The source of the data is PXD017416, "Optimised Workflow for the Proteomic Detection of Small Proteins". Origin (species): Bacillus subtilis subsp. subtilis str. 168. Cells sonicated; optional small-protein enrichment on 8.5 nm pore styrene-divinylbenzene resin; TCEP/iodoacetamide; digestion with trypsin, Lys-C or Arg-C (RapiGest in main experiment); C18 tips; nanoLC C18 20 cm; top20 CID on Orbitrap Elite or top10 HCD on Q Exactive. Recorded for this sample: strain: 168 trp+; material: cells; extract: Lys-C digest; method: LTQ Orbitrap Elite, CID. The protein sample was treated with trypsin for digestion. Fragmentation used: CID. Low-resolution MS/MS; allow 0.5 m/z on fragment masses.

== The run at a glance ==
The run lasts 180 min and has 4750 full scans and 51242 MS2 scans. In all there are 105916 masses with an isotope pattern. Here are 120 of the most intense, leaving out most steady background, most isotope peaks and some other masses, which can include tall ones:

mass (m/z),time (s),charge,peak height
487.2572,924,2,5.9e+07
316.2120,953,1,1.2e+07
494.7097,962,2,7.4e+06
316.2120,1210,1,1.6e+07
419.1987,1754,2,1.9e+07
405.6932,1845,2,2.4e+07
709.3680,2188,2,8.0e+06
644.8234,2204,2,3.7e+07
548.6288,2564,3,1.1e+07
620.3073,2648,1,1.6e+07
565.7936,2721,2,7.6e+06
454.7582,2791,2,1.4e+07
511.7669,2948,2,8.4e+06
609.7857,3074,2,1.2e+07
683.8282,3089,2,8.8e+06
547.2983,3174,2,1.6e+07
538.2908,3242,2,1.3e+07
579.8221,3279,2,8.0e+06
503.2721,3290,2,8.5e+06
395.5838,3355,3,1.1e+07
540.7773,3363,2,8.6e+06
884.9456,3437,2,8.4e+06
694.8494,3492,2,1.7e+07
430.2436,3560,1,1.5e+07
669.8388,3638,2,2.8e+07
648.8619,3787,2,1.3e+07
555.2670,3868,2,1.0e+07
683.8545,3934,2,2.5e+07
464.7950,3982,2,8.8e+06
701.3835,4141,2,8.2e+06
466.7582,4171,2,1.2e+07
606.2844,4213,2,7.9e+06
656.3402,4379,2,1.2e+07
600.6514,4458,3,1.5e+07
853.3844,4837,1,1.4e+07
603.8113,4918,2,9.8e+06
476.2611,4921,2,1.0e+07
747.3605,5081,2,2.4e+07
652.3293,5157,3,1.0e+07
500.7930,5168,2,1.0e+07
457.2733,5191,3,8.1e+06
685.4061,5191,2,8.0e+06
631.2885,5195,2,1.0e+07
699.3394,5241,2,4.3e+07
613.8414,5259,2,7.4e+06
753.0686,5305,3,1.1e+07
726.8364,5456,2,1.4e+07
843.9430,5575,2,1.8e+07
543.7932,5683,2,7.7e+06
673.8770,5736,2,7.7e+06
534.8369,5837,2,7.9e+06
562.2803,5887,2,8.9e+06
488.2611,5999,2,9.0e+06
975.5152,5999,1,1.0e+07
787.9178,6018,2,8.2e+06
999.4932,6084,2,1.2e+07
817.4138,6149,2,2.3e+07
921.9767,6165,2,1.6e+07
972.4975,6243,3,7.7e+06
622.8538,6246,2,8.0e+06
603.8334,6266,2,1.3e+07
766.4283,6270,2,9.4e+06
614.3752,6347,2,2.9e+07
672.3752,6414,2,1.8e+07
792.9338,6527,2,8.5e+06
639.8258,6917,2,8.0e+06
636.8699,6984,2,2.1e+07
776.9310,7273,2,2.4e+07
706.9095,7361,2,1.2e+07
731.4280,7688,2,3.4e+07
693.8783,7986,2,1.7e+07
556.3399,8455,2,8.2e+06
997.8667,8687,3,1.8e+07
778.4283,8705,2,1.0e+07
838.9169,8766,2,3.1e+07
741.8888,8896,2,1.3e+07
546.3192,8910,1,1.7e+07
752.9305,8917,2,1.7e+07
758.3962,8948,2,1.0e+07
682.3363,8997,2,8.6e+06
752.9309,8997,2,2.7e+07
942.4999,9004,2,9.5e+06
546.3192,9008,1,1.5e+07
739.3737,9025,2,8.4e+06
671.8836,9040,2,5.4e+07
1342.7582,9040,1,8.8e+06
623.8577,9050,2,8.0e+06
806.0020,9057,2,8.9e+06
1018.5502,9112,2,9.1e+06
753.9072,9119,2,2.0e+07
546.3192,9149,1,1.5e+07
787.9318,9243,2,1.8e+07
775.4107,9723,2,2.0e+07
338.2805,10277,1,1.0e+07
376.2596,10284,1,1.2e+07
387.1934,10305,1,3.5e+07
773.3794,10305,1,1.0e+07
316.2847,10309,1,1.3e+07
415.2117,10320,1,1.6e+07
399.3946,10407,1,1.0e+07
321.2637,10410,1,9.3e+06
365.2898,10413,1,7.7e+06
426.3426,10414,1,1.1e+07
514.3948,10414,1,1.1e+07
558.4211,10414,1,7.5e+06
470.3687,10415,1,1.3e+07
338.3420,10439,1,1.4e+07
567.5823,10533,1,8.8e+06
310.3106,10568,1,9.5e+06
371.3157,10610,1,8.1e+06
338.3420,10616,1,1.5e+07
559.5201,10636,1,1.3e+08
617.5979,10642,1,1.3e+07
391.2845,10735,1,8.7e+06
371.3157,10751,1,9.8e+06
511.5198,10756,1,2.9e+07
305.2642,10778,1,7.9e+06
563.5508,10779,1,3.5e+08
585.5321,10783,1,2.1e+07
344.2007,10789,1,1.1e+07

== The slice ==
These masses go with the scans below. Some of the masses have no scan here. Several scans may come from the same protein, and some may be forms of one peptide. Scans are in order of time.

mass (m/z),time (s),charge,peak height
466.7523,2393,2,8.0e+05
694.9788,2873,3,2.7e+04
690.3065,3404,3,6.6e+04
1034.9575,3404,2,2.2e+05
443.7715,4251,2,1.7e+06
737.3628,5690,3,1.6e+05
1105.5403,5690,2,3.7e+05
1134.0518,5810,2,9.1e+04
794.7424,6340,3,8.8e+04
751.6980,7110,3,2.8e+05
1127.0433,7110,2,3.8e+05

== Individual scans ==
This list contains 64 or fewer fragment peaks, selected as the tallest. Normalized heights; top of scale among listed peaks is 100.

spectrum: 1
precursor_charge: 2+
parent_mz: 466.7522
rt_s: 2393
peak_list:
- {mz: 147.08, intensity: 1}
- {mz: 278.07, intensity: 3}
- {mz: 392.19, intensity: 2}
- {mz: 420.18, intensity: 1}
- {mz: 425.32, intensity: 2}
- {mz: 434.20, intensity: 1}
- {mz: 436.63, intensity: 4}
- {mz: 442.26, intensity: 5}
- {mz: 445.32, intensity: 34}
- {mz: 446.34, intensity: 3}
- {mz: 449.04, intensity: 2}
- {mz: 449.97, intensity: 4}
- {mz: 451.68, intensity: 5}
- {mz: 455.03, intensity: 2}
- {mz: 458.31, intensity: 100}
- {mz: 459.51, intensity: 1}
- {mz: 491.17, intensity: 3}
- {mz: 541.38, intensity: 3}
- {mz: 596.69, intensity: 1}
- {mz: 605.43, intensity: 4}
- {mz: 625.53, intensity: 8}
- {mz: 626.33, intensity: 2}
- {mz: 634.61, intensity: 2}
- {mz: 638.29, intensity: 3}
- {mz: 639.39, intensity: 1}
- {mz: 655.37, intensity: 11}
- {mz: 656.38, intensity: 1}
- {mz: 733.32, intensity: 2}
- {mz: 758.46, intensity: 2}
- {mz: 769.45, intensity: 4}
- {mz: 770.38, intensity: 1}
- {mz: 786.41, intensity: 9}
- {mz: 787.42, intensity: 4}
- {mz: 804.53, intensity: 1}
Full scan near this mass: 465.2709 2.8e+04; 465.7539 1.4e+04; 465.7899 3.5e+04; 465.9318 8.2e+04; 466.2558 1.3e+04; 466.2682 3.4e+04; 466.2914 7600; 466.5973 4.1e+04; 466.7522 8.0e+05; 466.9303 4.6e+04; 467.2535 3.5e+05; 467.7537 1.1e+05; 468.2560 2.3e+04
Fragment ions: 147.08 [y_1]; 278.07 [y_2]; 392.19 [y_3]; 491.17 [y_4]; 442.26 [b_3]; 541.38 [b_4]; 655.37 [b_5]; 786.41 [b_6]; 638.29 [b_5-NH3]; 769.45 [b_6-NH3]; 758.46 [a_6]; 639.39 [b_5-NH3 13C]; 656.38 [b_5 13C]; 770.38 [b_6-NH3 13C]; 787.42 [b_6 13C]
Suggested sequence: (+43.01)-RLEVNMK
Match probability: 0.85
From: Adenylate kinase (adk, P16304)

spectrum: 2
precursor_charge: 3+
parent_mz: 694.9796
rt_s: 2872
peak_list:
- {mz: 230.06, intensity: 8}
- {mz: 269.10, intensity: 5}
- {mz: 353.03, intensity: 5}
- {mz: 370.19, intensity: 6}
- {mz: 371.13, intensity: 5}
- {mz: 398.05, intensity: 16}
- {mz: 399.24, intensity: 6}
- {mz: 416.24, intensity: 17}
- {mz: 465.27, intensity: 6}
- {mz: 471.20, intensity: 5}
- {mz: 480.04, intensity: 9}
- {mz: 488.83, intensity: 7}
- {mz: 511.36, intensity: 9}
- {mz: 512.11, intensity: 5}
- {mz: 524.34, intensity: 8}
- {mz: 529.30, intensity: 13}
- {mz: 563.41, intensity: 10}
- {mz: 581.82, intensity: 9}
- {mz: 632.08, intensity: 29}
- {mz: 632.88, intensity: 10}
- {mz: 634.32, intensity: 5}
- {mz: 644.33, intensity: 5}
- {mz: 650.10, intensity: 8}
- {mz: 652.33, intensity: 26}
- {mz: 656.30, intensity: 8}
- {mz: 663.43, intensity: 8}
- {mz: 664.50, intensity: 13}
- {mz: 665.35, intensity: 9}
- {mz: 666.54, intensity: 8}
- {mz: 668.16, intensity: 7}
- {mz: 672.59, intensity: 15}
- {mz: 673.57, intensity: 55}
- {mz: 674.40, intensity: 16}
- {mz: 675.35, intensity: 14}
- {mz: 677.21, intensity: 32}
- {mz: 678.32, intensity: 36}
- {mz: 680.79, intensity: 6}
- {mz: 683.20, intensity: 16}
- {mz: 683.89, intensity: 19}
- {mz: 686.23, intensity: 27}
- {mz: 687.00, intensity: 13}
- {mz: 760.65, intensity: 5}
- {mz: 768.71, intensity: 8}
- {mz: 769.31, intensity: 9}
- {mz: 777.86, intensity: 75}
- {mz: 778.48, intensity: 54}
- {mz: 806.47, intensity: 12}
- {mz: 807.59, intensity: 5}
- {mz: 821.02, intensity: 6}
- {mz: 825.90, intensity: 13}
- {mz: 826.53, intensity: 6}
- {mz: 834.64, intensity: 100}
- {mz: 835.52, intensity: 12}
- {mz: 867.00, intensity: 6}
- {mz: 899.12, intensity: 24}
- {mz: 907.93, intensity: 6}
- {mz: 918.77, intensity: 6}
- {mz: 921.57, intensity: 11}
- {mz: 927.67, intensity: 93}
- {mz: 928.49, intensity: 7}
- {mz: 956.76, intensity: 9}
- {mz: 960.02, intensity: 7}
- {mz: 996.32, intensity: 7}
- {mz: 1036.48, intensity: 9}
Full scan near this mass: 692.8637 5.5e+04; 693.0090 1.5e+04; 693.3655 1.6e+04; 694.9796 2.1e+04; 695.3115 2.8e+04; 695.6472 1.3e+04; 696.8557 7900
Fragment ions: 563.41 [y_5]; 806.47 [y_7]; 921.57 [y_8]; 1036.48 [y_9]; 777.86 [y_13++]; 834.64 [y_14++]; 899.12 [y_15++]; 927.67 [y_16++]; 230.06 [b_2]; 416.24 [b_4]; 529.30 [b_5]; 488.83 [b_8++]; 524.34 [b_9++]; 581.82 [b_10++]; 269.10 [b_3-H2O]; 511.36 [b_5-H2O]; 867.00 [b_15-H2O++]; 960.02 [b_17-H2O++]; 807.59 [y_7 13C]
Suggested sequence: (+57.02)-DGGELYQRADDNEETVSK
Match probability: 0.35
Runners-up: D(+57.02)GGELYQRADDNEETVSK, 0.15
From: Adenylate kinase (adk, P16304), if the peptide is right

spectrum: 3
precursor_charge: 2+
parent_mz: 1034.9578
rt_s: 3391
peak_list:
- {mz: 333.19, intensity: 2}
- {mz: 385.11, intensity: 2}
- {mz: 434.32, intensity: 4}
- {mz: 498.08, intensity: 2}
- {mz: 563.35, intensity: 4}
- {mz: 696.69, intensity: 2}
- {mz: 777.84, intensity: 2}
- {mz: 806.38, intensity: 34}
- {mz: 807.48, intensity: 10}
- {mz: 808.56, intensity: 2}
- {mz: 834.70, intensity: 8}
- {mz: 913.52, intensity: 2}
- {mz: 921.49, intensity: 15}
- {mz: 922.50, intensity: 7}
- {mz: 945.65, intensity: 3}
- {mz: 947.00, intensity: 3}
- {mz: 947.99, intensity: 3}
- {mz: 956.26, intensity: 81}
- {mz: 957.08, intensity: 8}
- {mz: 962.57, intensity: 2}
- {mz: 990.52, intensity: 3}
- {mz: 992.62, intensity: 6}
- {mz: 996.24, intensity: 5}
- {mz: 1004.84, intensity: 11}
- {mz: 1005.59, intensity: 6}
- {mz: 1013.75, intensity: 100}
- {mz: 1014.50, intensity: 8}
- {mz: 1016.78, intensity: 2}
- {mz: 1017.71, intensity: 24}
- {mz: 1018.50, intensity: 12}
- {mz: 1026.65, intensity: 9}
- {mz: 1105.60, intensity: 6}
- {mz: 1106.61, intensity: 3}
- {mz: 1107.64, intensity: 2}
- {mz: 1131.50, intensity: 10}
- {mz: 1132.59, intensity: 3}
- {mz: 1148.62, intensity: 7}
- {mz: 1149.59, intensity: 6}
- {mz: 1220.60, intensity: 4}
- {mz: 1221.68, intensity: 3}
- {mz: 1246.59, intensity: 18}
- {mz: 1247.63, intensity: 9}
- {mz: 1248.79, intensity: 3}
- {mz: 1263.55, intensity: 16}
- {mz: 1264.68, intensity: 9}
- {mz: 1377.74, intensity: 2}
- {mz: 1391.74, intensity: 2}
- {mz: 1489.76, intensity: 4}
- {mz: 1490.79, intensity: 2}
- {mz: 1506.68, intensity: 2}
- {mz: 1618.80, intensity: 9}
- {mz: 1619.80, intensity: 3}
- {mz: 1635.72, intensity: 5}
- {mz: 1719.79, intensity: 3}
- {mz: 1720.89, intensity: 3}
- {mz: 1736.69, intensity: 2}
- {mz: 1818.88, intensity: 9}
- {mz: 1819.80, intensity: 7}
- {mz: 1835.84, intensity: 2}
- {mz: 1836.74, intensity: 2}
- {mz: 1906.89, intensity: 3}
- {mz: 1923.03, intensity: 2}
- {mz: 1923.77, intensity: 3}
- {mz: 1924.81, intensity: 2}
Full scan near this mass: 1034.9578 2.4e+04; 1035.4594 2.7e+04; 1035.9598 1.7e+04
Fragment ions: 333.19 [y_3]; 434.32 [y_4]; 563.35 [y_5]; 921.49 [y_8]; 1391.74 [y_12]; 834.70 [y_14++]; 956.26 [y_17++]; 962.57 [b_8]; 1148.62 [b_10]; 1377.74 [b_12]; 1506.68 [b_13]; 1635.72 [b_14]; 1736.69 [b_15]; 1923.03 [b_17]; 947.00 [y_17-H2O++]; 385.11 [b_4-NH3]; 1131.50 [b_10-NH3]; 1489.76 [b_13-NH3]; 1618.80 [b_14-NH3]; 1719.79 [b_15-NH3]; 1818.88 [b_16-NH3]; 806.38 [y_7 or b_7]; 1246.59 [y_11-NH3 or b_11-NH3]; 1263.55 [b_11 or y_11]; 922.50 [y_8 13C]; 1132.59 [b_10-NH3 13C]; 1149.59 [b_10 13C]; 1490.79 [b_13-NH3 13C]; 1619.80 [b_14-NH3 13C]; 1720.89 [b_15-NH3 13C]; 1819.80 [b_16-NH3 13C]
Suggested sequence: (+43.01)-DGGELYQRADDNEETVSK
Match probability: 0.85
From: Adenylate kinase (adk, P16304)

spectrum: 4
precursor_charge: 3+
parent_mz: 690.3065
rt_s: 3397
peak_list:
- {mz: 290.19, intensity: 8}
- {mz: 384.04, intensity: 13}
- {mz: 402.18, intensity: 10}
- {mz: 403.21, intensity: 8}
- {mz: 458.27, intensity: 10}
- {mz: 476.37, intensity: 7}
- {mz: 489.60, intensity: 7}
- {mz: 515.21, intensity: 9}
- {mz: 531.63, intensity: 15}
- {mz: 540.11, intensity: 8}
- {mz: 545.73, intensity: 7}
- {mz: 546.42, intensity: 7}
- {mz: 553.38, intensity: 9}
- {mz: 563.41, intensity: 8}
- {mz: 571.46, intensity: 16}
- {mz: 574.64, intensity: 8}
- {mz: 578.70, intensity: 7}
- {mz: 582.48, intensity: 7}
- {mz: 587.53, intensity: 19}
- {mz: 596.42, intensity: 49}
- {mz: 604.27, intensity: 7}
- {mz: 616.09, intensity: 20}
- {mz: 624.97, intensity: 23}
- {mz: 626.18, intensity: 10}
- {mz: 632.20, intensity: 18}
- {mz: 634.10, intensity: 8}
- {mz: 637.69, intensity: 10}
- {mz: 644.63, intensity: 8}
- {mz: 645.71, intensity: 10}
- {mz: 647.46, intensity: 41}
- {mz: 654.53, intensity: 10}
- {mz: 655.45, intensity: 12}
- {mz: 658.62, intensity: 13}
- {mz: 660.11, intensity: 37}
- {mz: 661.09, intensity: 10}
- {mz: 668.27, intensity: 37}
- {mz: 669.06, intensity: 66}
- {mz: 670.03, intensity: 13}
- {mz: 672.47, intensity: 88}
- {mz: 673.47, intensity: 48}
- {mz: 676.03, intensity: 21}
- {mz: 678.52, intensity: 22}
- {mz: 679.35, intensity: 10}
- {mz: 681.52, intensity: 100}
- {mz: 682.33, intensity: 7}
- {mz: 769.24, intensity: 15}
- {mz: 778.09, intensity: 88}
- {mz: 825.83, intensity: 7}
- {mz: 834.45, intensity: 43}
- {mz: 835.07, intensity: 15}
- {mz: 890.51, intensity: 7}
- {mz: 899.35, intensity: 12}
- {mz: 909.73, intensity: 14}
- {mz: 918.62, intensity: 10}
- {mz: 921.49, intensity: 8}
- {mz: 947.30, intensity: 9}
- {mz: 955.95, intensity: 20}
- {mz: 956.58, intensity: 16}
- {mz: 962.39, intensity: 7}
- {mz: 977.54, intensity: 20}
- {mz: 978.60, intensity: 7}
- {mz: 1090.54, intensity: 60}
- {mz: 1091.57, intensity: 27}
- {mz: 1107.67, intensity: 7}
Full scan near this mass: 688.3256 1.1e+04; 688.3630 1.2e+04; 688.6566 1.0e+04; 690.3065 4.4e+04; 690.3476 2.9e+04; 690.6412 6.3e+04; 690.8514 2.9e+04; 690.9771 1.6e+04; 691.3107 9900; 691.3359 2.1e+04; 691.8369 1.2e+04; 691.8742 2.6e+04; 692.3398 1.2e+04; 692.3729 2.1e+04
The same neutral mass as scan 3, at another charge and at about the same time. Recurring here: scan 3's b_8, y_5, y_8, y_14++ and y_17++.
Fragment ions: 563.41 [y_5]; 921.49 [y_8]; 1107.67 [y_10]; 778.09 [y_13++]; 834.45 [y_14++]; 899.35 [y_15++]; 955.95 [y_17++]; 402.18 [b_4]; 515.21 [b_5]; 962.39 [b_8]; 574.64 [b_10++]; 384.04 [b_4-H2O]; 632.20 [y_11++ or b_11++]; 918.62 [b_16++ or y_16-H2O++]
Suggested sequence: (+43.01)-DGGELYQRADDNEETVSK
Match probability: 0.80
From: Adenylate kinase (adk, P16304), if the peptide is right

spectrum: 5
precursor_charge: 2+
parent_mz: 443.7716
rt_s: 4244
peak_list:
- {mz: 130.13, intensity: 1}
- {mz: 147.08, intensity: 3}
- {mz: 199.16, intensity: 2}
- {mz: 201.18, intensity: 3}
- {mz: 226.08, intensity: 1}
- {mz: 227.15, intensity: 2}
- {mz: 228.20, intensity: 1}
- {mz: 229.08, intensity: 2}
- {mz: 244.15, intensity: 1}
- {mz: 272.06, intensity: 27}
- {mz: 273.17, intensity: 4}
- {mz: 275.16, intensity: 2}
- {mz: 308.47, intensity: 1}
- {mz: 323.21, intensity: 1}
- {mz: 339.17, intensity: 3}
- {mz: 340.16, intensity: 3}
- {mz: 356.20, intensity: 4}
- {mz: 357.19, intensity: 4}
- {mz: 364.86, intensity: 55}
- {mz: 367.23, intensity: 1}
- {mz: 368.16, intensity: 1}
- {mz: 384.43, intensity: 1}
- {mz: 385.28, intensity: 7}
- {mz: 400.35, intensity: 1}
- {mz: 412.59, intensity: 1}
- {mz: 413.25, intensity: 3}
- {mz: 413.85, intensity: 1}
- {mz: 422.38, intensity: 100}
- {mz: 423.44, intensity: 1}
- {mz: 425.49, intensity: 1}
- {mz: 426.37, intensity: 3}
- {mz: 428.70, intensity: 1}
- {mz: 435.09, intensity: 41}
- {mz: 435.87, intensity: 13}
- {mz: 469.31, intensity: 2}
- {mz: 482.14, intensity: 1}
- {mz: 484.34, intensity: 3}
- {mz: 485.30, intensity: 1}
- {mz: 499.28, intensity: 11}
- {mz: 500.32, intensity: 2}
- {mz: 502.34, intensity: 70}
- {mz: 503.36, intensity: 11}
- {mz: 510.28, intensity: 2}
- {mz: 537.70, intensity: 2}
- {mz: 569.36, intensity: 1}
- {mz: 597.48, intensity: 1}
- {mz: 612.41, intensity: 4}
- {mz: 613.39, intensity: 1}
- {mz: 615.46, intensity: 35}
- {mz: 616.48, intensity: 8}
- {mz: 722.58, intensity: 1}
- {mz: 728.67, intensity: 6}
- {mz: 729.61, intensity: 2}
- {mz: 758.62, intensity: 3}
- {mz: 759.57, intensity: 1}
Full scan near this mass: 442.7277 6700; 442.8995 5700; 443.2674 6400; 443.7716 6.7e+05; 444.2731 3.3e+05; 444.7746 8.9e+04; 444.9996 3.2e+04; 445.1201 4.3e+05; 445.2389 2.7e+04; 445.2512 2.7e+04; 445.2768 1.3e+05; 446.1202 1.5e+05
Fragment ions: 147.08 [y_1]; 502.34 [y_5]; 615.46 [y_6]; 728.67 [y_7]; 364.86 [y_7++]; 272.06 [b_2]; 385.28 [b_3]; 499.28 [b_5]; 612.41 [b_6]; 484.34 [y_5-H2O]; 435.09 [p-H2O++]; 500.32 [b_5 13C]; 503.36 [y_5 13C]; 613.39 [b_6 13C]; 616.48 [y_6 13C]; 729.61 [y_7 13C]
Suggested sequence: (+43.01)-DLLGGLKK
Match probability: 0.85
From: Adenylate kinase (adk, P16304)

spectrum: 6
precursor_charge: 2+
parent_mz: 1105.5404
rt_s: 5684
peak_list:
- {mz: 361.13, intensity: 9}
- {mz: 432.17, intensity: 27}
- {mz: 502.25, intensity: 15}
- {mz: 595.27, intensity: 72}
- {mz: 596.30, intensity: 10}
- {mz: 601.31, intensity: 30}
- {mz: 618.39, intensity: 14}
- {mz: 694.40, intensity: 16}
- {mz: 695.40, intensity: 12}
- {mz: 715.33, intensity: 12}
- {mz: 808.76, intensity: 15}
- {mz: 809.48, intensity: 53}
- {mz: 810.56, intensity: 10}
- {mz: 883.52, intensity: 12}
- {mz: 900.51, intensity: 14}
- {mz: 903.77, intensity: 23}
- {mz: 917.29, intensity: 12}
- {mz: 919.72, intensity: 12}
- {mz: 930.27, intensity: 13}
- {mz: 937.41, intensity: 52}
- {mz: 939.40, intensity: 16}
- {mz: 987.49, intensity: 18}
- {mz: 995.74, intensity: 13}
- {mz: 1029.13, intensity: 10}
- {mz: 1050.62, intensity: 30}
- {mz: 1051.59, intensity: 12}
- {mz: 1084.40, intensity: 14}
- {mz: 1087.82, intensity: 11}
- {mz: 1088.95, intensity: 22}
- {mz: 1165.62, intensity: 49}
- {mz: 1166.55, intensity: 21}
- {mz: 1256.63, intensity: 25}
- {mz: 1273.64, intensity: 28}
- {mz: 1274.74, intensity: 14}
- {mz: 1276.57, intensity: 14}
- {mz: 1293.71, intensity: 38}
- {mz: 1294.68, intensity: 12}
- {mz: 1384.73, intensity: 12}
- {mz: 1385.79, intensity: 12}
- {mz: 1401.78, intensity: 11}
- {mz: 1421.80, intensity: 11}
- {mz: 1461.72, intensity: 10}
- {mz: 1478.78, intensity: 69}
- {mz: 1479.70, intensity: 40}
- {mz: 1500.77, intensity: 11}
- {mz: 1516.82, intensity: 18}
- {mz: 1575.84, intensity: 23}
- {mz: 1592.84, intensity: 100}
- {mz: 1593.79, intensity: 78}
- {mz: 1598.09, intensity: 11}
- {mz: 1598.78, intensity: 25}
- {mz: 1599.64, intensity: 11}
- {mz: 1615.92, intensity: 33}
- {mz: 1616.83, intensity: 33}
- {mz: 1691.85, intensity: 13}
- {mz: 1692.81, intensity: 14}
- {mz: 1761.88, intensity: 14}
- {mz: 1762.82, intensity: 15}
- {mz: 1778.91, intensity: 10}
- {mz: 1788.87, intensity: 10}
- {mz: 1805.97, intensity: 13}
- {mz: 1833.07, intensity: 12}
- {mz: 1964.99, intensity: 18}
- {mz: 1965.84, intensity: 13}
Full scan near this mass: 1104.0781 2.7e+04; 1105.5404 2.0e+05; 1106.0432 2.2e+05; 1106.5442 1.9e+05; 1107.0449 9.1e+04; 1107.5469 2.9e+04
Fragment ions: 361.13 [y_3]; 432.17 [y_4]; 595.27 [y_5]; 694.40 [y_6]; 809.48 [y_7]; 937.41 [y_8]; 1050.62 [y_9]; 1165.62 [y_10]; 1293.71 [y_11]; 1421.80 [y_12]; 1478.78 [y_13]; 1592.84 [y_14]; 1691.85 [y_15]; 1805.97 [y_16]; 903.77 [y_16++]; 995.74 [y_18++]; 618.39 [b_6]; 1273.64 [b_12]; 1401.78 [b_13]; 1516.82 [b_14]; 1615.92 [b_15]; 1778.91 [b_16]; 1964.99 [b_18]; 1461.72 [y_13-NH3]; 1575.84 [y_14-NH3]; 1788.87 [y_16-NH3]; 502.25 [b_5-NH3]; 601.31 [b_6-NH3]; 715.33 [b_7-NH3]; 900.51 [b_9-NH3]; 1256.63 [b_12-NH3]; 1384.73 [b_13-NH3]; 1598.78 [b_15-NH3]; 1761.88 [b_16-NH3]; 596.30 [y_5 13C]; 810.56 [y_7 13C]; 1051.59 [y_9 13C]; 1166.55 [y_10 13C]; 1274.74 [b_12 13C]; 1294.68 [y_11 13C]; 1385.79 [b_13-NH3 13C]; 1479.70 [y_13 13C]; 1593.79 [y_14 13C]; 1599.64 [b_15-NH3 13C]; 1616.83 [b_15 13C]; 1692.81 [y_15 13C]; 1762.82 [b_16-NH3 13C]; 1965.84 [b_18 13C]
Suggested sequence: GYLANVNGQQDIQDVYADVK
Match probability: 0.99
From: Adenylate kinase (adk, P16304)

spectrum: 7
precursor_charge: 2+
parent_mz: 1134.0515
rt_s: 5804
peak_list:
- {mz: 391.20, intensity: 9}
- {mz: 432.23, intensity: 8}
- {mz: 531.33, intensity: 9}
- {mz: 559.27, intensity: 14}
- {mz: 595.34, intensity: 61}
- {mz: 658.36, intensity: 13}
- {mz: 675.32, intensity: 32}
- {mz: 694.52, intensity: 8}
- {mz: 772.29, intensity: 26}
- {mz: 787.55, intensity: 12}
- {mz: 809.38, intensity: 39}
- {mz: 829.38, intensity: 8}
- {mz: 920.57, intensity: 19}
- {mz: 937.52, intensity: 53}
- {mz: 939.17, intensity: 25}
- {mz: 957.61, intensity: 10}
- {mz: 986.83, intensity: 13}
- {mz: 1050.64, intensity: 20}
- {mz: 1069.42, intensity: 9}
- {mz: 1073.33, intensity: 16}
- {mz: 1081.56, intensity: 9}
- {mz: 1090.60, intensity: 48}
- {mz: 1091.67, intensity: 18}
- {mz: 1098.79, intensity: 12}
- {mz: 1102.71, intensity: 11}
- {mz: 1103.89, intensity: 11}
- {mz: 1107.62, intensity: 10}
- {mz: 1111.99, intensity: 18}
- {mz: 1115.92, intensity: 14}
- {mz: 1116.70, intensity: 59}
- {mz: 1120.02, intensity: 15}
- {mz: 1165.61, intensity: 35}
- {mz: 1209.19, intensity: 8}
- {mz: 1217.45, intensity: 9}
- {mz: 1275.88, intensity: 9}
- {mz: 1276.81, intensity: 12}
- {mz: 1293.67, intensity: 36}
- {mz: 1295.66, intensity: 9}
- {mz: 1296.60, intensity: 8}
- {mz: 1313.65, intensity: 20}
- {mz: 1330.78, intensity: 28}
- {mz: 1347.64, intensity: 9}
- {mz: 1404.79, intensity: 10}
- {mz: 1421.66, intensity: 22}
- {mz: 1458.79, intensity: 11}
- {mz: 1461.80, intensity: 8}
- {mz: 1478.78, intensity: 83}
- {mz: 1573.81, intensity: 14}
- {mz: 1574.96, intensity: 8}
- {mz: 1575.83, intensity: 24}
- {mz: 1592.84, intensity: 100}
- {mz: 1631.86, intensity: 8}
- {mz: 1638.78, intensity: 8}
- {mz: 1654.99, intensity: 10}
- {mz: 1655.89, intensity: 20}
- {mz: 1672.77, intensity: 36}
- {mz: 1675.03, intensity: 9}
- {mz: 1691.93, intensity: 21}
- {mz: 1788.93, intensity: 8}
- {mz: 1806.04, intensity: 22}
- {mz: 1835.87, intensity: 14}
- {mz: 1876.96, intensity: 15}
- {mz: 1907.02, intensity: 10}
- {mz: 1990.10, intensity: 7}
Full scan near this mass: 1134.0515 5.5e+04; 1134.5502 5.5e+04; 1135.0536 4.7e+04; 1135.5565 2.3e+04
Fragment ions: none
Suggested sequence: unassigned

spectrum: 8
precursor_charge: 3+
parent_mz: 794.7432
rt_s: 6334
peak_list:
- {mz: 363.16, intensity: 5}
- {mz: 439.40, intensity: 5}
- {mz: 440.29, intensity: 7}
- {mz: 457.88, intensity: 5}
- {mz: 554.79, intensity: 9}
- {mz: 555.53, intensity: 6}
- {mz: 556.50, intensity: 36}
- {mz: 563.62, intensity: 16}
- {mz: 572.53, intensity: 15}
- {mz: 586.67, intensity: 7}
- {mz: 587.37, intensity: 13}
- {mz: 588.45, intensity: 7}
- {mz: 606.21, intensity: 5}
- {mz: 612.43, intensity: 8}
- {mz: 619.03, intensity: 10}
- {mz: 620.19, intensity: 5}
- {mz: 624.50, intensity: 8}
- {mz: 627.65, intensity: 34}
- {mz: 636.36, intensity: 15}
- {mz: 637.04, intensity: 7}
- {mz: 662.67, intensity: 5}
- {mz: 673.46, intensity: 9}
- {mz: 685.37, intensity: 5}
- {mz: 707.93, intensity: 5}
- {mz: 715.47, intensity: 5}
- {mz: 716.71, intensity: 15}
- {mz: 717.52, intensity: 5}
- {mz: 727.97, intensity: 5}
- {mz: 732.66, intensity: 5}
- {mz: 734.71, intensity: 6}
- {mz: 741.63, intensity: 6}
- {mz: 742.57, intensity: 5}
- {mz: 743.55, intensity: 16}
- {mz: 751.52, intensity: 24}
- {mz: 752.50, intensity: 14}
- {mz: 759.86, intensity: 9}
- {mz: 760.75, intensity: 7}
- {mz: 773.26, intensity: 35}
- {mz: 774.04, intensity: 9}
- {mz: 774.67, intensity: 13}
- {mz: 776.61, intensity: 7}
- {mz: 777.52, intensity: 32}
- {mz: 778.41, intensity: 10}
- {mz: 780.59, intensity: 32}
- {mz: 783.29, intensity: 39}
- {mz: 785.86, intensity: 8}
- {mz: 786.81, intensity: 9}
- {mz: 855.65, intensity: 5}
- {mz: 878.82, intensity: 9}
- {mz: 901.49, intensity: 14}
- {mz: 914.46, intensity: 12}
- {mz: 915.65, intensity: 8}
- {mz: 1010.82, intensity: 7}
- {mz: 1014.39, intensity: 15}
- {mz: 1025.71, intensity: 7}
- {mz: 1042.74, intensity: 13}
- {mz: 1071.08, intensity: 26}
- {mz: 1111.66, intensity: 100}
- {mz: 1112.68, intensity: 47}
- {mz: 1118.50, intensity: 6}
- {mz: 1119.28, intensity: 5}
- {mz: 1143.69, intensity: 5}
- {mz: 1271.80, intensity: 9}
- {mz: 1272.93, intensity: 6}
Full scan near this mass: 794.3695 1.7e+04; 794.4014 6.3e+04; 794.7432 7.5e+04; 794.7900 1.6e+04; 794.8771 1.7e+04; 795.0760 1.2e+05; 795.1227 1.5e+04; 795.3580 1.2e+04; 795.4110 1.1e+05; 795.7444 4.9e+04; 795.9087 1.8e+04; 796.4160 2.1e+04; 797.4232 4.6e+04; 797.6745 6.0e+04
Fragment ions: 363.16 [y_3]; 673.46 [y_5]; 901.49 [y_7]; 1014.39 [y_8]; 1111.66 [y_9]; 556.50 [y_9++]; 612.43 [b_5]; 743.55 [b_6]; 914.46 [b_7]; 457.88 [b_7++]; 1042.74 [b_8]; 1143.69 [b_9]; 572.53 [b_9++]; 1271.80 [b_10]; 636.36 [b_10++]; 741.63 [b_12++]; 855.65 [b_14++]; 1010.82 [b_16++]; 563.62 [b_9-H2O++]; 627.65 [b_10-H2O++]; 915.65 [b_7 13C]; 1112.68 [y_9 13C]; 1272.93 [b_10 13C]
Suggested sequence: RLEVNMK(+43.01)QTQPLLDFYSEK
Match probability: 0.70
Runners-up: (+43.01)-RLEVNMKQTQPLLDFYSEK, 0.20
From: Adenylate kinase (adk, P16304)

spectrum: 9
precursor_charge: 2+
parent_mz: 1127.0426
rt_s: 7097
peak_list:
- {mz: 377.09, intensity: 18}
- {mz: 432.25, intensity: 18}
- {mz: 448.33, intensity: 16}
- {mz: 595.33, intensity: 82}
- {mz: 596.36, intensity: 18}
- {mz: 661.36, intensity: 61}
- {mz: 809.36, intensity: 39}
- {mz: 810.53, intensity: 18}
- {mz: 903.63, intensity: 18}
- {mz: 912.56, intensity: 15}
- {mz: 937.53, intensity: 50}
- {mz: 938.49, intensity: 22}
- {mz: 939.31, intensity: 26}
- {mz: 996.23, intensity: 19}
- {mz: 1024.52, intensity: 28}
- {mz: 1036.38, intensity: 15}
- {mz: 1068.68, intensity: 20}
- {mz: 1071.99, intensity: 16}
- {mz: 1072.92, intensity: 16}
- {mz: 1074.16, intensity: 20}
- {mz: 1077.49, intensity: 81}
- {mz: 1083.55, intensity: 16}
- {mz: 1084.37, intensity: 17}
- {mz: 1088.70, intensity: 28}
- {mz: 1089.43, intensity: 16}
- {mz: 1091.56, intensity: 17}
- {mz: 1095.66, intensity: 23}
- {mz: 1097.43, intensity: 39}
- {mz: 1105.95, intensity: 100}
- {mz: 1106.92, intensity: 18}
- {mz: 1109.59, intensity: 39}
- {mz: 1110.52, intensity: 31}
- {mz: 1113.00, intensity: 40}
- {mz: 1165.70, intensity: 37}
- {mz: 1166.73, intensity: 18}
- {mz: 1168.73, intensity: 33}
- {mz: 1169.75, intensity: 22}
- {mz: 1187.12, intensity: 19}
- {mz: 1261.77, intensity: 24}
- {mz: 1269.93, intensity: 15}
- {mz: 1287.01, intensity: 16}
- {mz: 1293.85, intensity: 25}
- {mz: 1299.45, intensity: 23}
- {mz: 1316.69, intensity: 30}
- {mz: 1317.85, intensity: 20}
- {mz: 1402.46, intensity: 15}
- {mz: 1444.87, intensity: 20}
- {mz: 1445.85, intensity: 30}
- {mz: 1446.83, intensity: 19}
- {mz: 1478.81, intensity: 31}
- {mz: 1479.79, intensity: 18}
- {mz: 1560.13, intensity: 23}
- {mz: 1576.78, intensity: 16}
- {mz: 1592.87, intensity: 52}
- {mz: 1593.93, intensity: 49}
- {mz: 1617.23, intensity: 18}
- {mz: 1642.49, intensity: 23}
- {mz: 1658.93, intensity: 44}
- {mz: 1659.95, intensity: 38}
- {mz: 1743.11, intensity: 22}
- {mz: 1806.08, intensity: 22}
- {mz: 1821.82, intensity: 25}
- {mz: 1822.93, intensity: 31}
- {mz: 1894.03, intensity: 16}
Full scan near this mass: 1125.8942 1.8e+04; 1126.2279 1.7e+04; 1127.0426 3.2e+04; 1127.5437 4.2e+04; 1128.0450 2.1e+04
Relative to scan 6, the neutral mass is about 43.00 Da heavier. Recurring here: that scan's y_7, y_8, y_10, y_11, y_13, y_14, y_16 and y_16++. Moved by the same mass: scan 6's b_6 to 661.36, b_12 to 1316.69, b_13 to 1444.87, b_15 to 1658.93, b_16 to 1821.82.
Fragment ions: 432.25 [y_4]; 595.33 [y_5]; 809.36 [y_7]; 937.53 [y_8]; 1165.70 [y_10]; 1293.85 [y_11]; 1478.81 [y_13]; 1592.87 [y_14]; 1806.08 [y_16]; 903.63 [y_16++]; 939.31 [y_17++]; 1077.49 [y_19++]; 377.09 [b_3]; 448.33 [b_4]; 661.36 [b_6]; 1088.70 [b_10]; 1316.69 [b_12]; 1444.87 [b_13]; 1658.93 [b_15]; 1821.82 [b_16]; 596.36 [y_5 13C]; 810.53 [y_7 13C]; 938.49 [y_8 13C]; 1166.73 [y_10 13C]; 1317.85 [b_12 13C]; 1479.79 [y_13 13C]; 1593.93 [y_14 13C]; 1659.95 [b_15 13C]; 1822.93 [b_16 13C]
Suggested sequence: (+43.01)-GYLANVNGQQDIQDVYADVK
Match probability: 0.85
From: Adenylate kinase (adk, P16304)

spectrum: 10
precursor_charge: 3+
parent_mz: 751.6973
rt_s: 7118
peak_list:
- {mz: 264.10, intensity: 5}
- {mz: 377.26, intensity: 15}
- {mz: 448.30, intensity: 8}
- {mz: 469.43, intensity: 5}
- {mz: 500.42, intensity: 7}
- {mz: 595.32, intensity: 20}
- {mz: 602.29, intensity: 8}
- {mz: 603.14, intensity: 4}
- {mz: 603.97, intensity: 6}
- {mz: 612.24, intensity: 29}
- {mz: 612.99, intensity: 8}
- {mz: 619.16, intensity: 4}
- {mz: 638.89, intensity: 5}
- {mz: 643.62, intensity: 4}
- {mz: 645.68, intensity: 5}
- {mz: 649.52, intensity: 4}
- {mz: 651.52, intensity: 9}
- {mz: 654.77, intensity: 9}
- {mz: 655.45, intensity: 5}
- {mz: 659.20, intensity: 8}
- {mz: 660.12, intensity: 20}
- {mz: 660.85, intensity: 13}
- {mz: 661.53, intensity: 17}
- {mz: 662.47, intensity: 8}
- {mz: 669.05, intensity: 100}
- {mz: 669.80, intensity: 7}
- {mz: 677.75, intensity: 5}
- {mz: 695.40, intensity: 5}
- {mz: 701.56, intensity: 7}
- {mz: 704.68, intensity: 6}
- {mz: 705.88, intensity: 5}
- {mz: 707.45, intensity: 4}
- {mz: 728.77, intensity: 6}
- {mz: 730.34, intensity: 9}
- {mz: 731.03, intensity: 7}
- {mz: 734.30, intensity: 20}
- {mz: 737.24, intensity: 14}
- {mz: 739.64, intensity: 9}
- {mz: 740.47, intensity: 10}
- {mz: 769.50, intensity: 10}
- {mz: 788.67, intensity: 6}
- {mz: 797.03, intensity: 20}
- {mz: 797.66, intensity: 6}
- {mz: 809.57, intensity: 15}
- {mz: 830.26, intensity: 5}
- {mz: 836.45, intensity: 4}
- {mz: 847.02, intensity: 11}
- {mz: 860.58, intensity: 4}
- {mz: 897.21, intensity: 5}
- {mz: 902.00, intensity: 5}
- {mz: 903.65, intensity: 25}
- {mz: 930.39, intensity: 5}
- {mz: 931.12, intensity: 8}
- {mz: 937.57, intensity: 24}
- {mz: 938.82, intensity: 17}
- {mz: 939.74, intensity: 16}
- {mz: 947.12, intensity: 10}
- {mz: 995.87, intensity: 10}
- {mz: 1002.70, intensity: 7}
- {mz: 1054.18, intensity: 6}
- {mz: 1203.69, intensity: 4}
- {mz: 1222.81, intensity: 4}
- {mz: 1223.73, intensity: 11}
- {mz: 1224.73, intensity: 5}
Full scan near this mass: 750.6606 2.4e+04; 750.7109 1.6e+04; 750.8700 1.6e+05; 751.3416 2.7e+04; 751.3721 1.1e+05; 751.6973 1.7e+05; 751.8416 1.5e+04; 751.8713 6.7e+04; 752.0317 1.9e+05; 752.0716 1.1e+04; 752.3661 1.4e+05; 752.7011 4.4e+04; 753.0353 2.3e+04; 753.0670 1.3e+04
Fragment ions: 595.32 [y_5]; 809.57 [y_7]; 937.57 [y_8]; 469.43 [y_8++]; 797.03 [y_14++]; 903.65 [y_16++]; 264.10 [b_2]; 377.26 [b_3]; 448.30 [b_4]; 661.53 [b_6]; 1203.69 [b_11]; 947.12 [b_17++]; 1054.18 [b_19++]; 995.87 [y_18++ or b_18-H2O++]; 662.47 [b_6 13C]
Suggested sequence: (+43.01)-GYLANVNGQQDIQDVYADVK
Match probability: 0.35
From: Adenylate kinase (adk, P16304), if the peptide is right

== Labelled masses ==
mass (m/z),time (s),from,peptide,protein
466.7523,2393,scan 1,(+43.01)-RLEVNMK,adk
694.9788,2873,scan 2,(+57.02)-DGGELYQRADDNEETVSK (only a guess),"adk, if the peptide is right"
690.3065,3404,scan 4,(+43.01)-DGGELYQRADDNEETVSK (uncertain),"adk, if the peptide is right"
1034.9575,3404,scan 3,(+43.01)-DGGELYQRADDNEETVSK,adk
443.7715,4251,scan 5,(+43.01)-DLLGGLKK,adk
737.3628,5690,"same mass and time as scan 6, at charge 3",GYLANVNGQQDIQDVYADVK,adk
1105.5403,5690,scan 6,GYLANVNGQQDIQDVYADVK,adk
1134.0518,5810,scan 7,not assigned,-
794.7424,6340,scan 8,RLEVNMK(+43.01)QTQPLLDFYSEK (site uncertain),adk
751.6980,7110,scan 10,(+43.01)-GYLANVNGQQDIQDVYADVK (only a guess),"adk, if the peptide is right"
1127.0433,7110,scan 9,(+43.01)-GYLANVNGQQDIQDVYADVK,adk

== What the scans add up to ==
- Scans 1, 3, 5, 6, 8 and 9: 5 peptides of Adenylate kinase (adk, P16304). These scans cover residues 153-217 of its 217 residues. Scans 2, 4 and 10 may belong here too.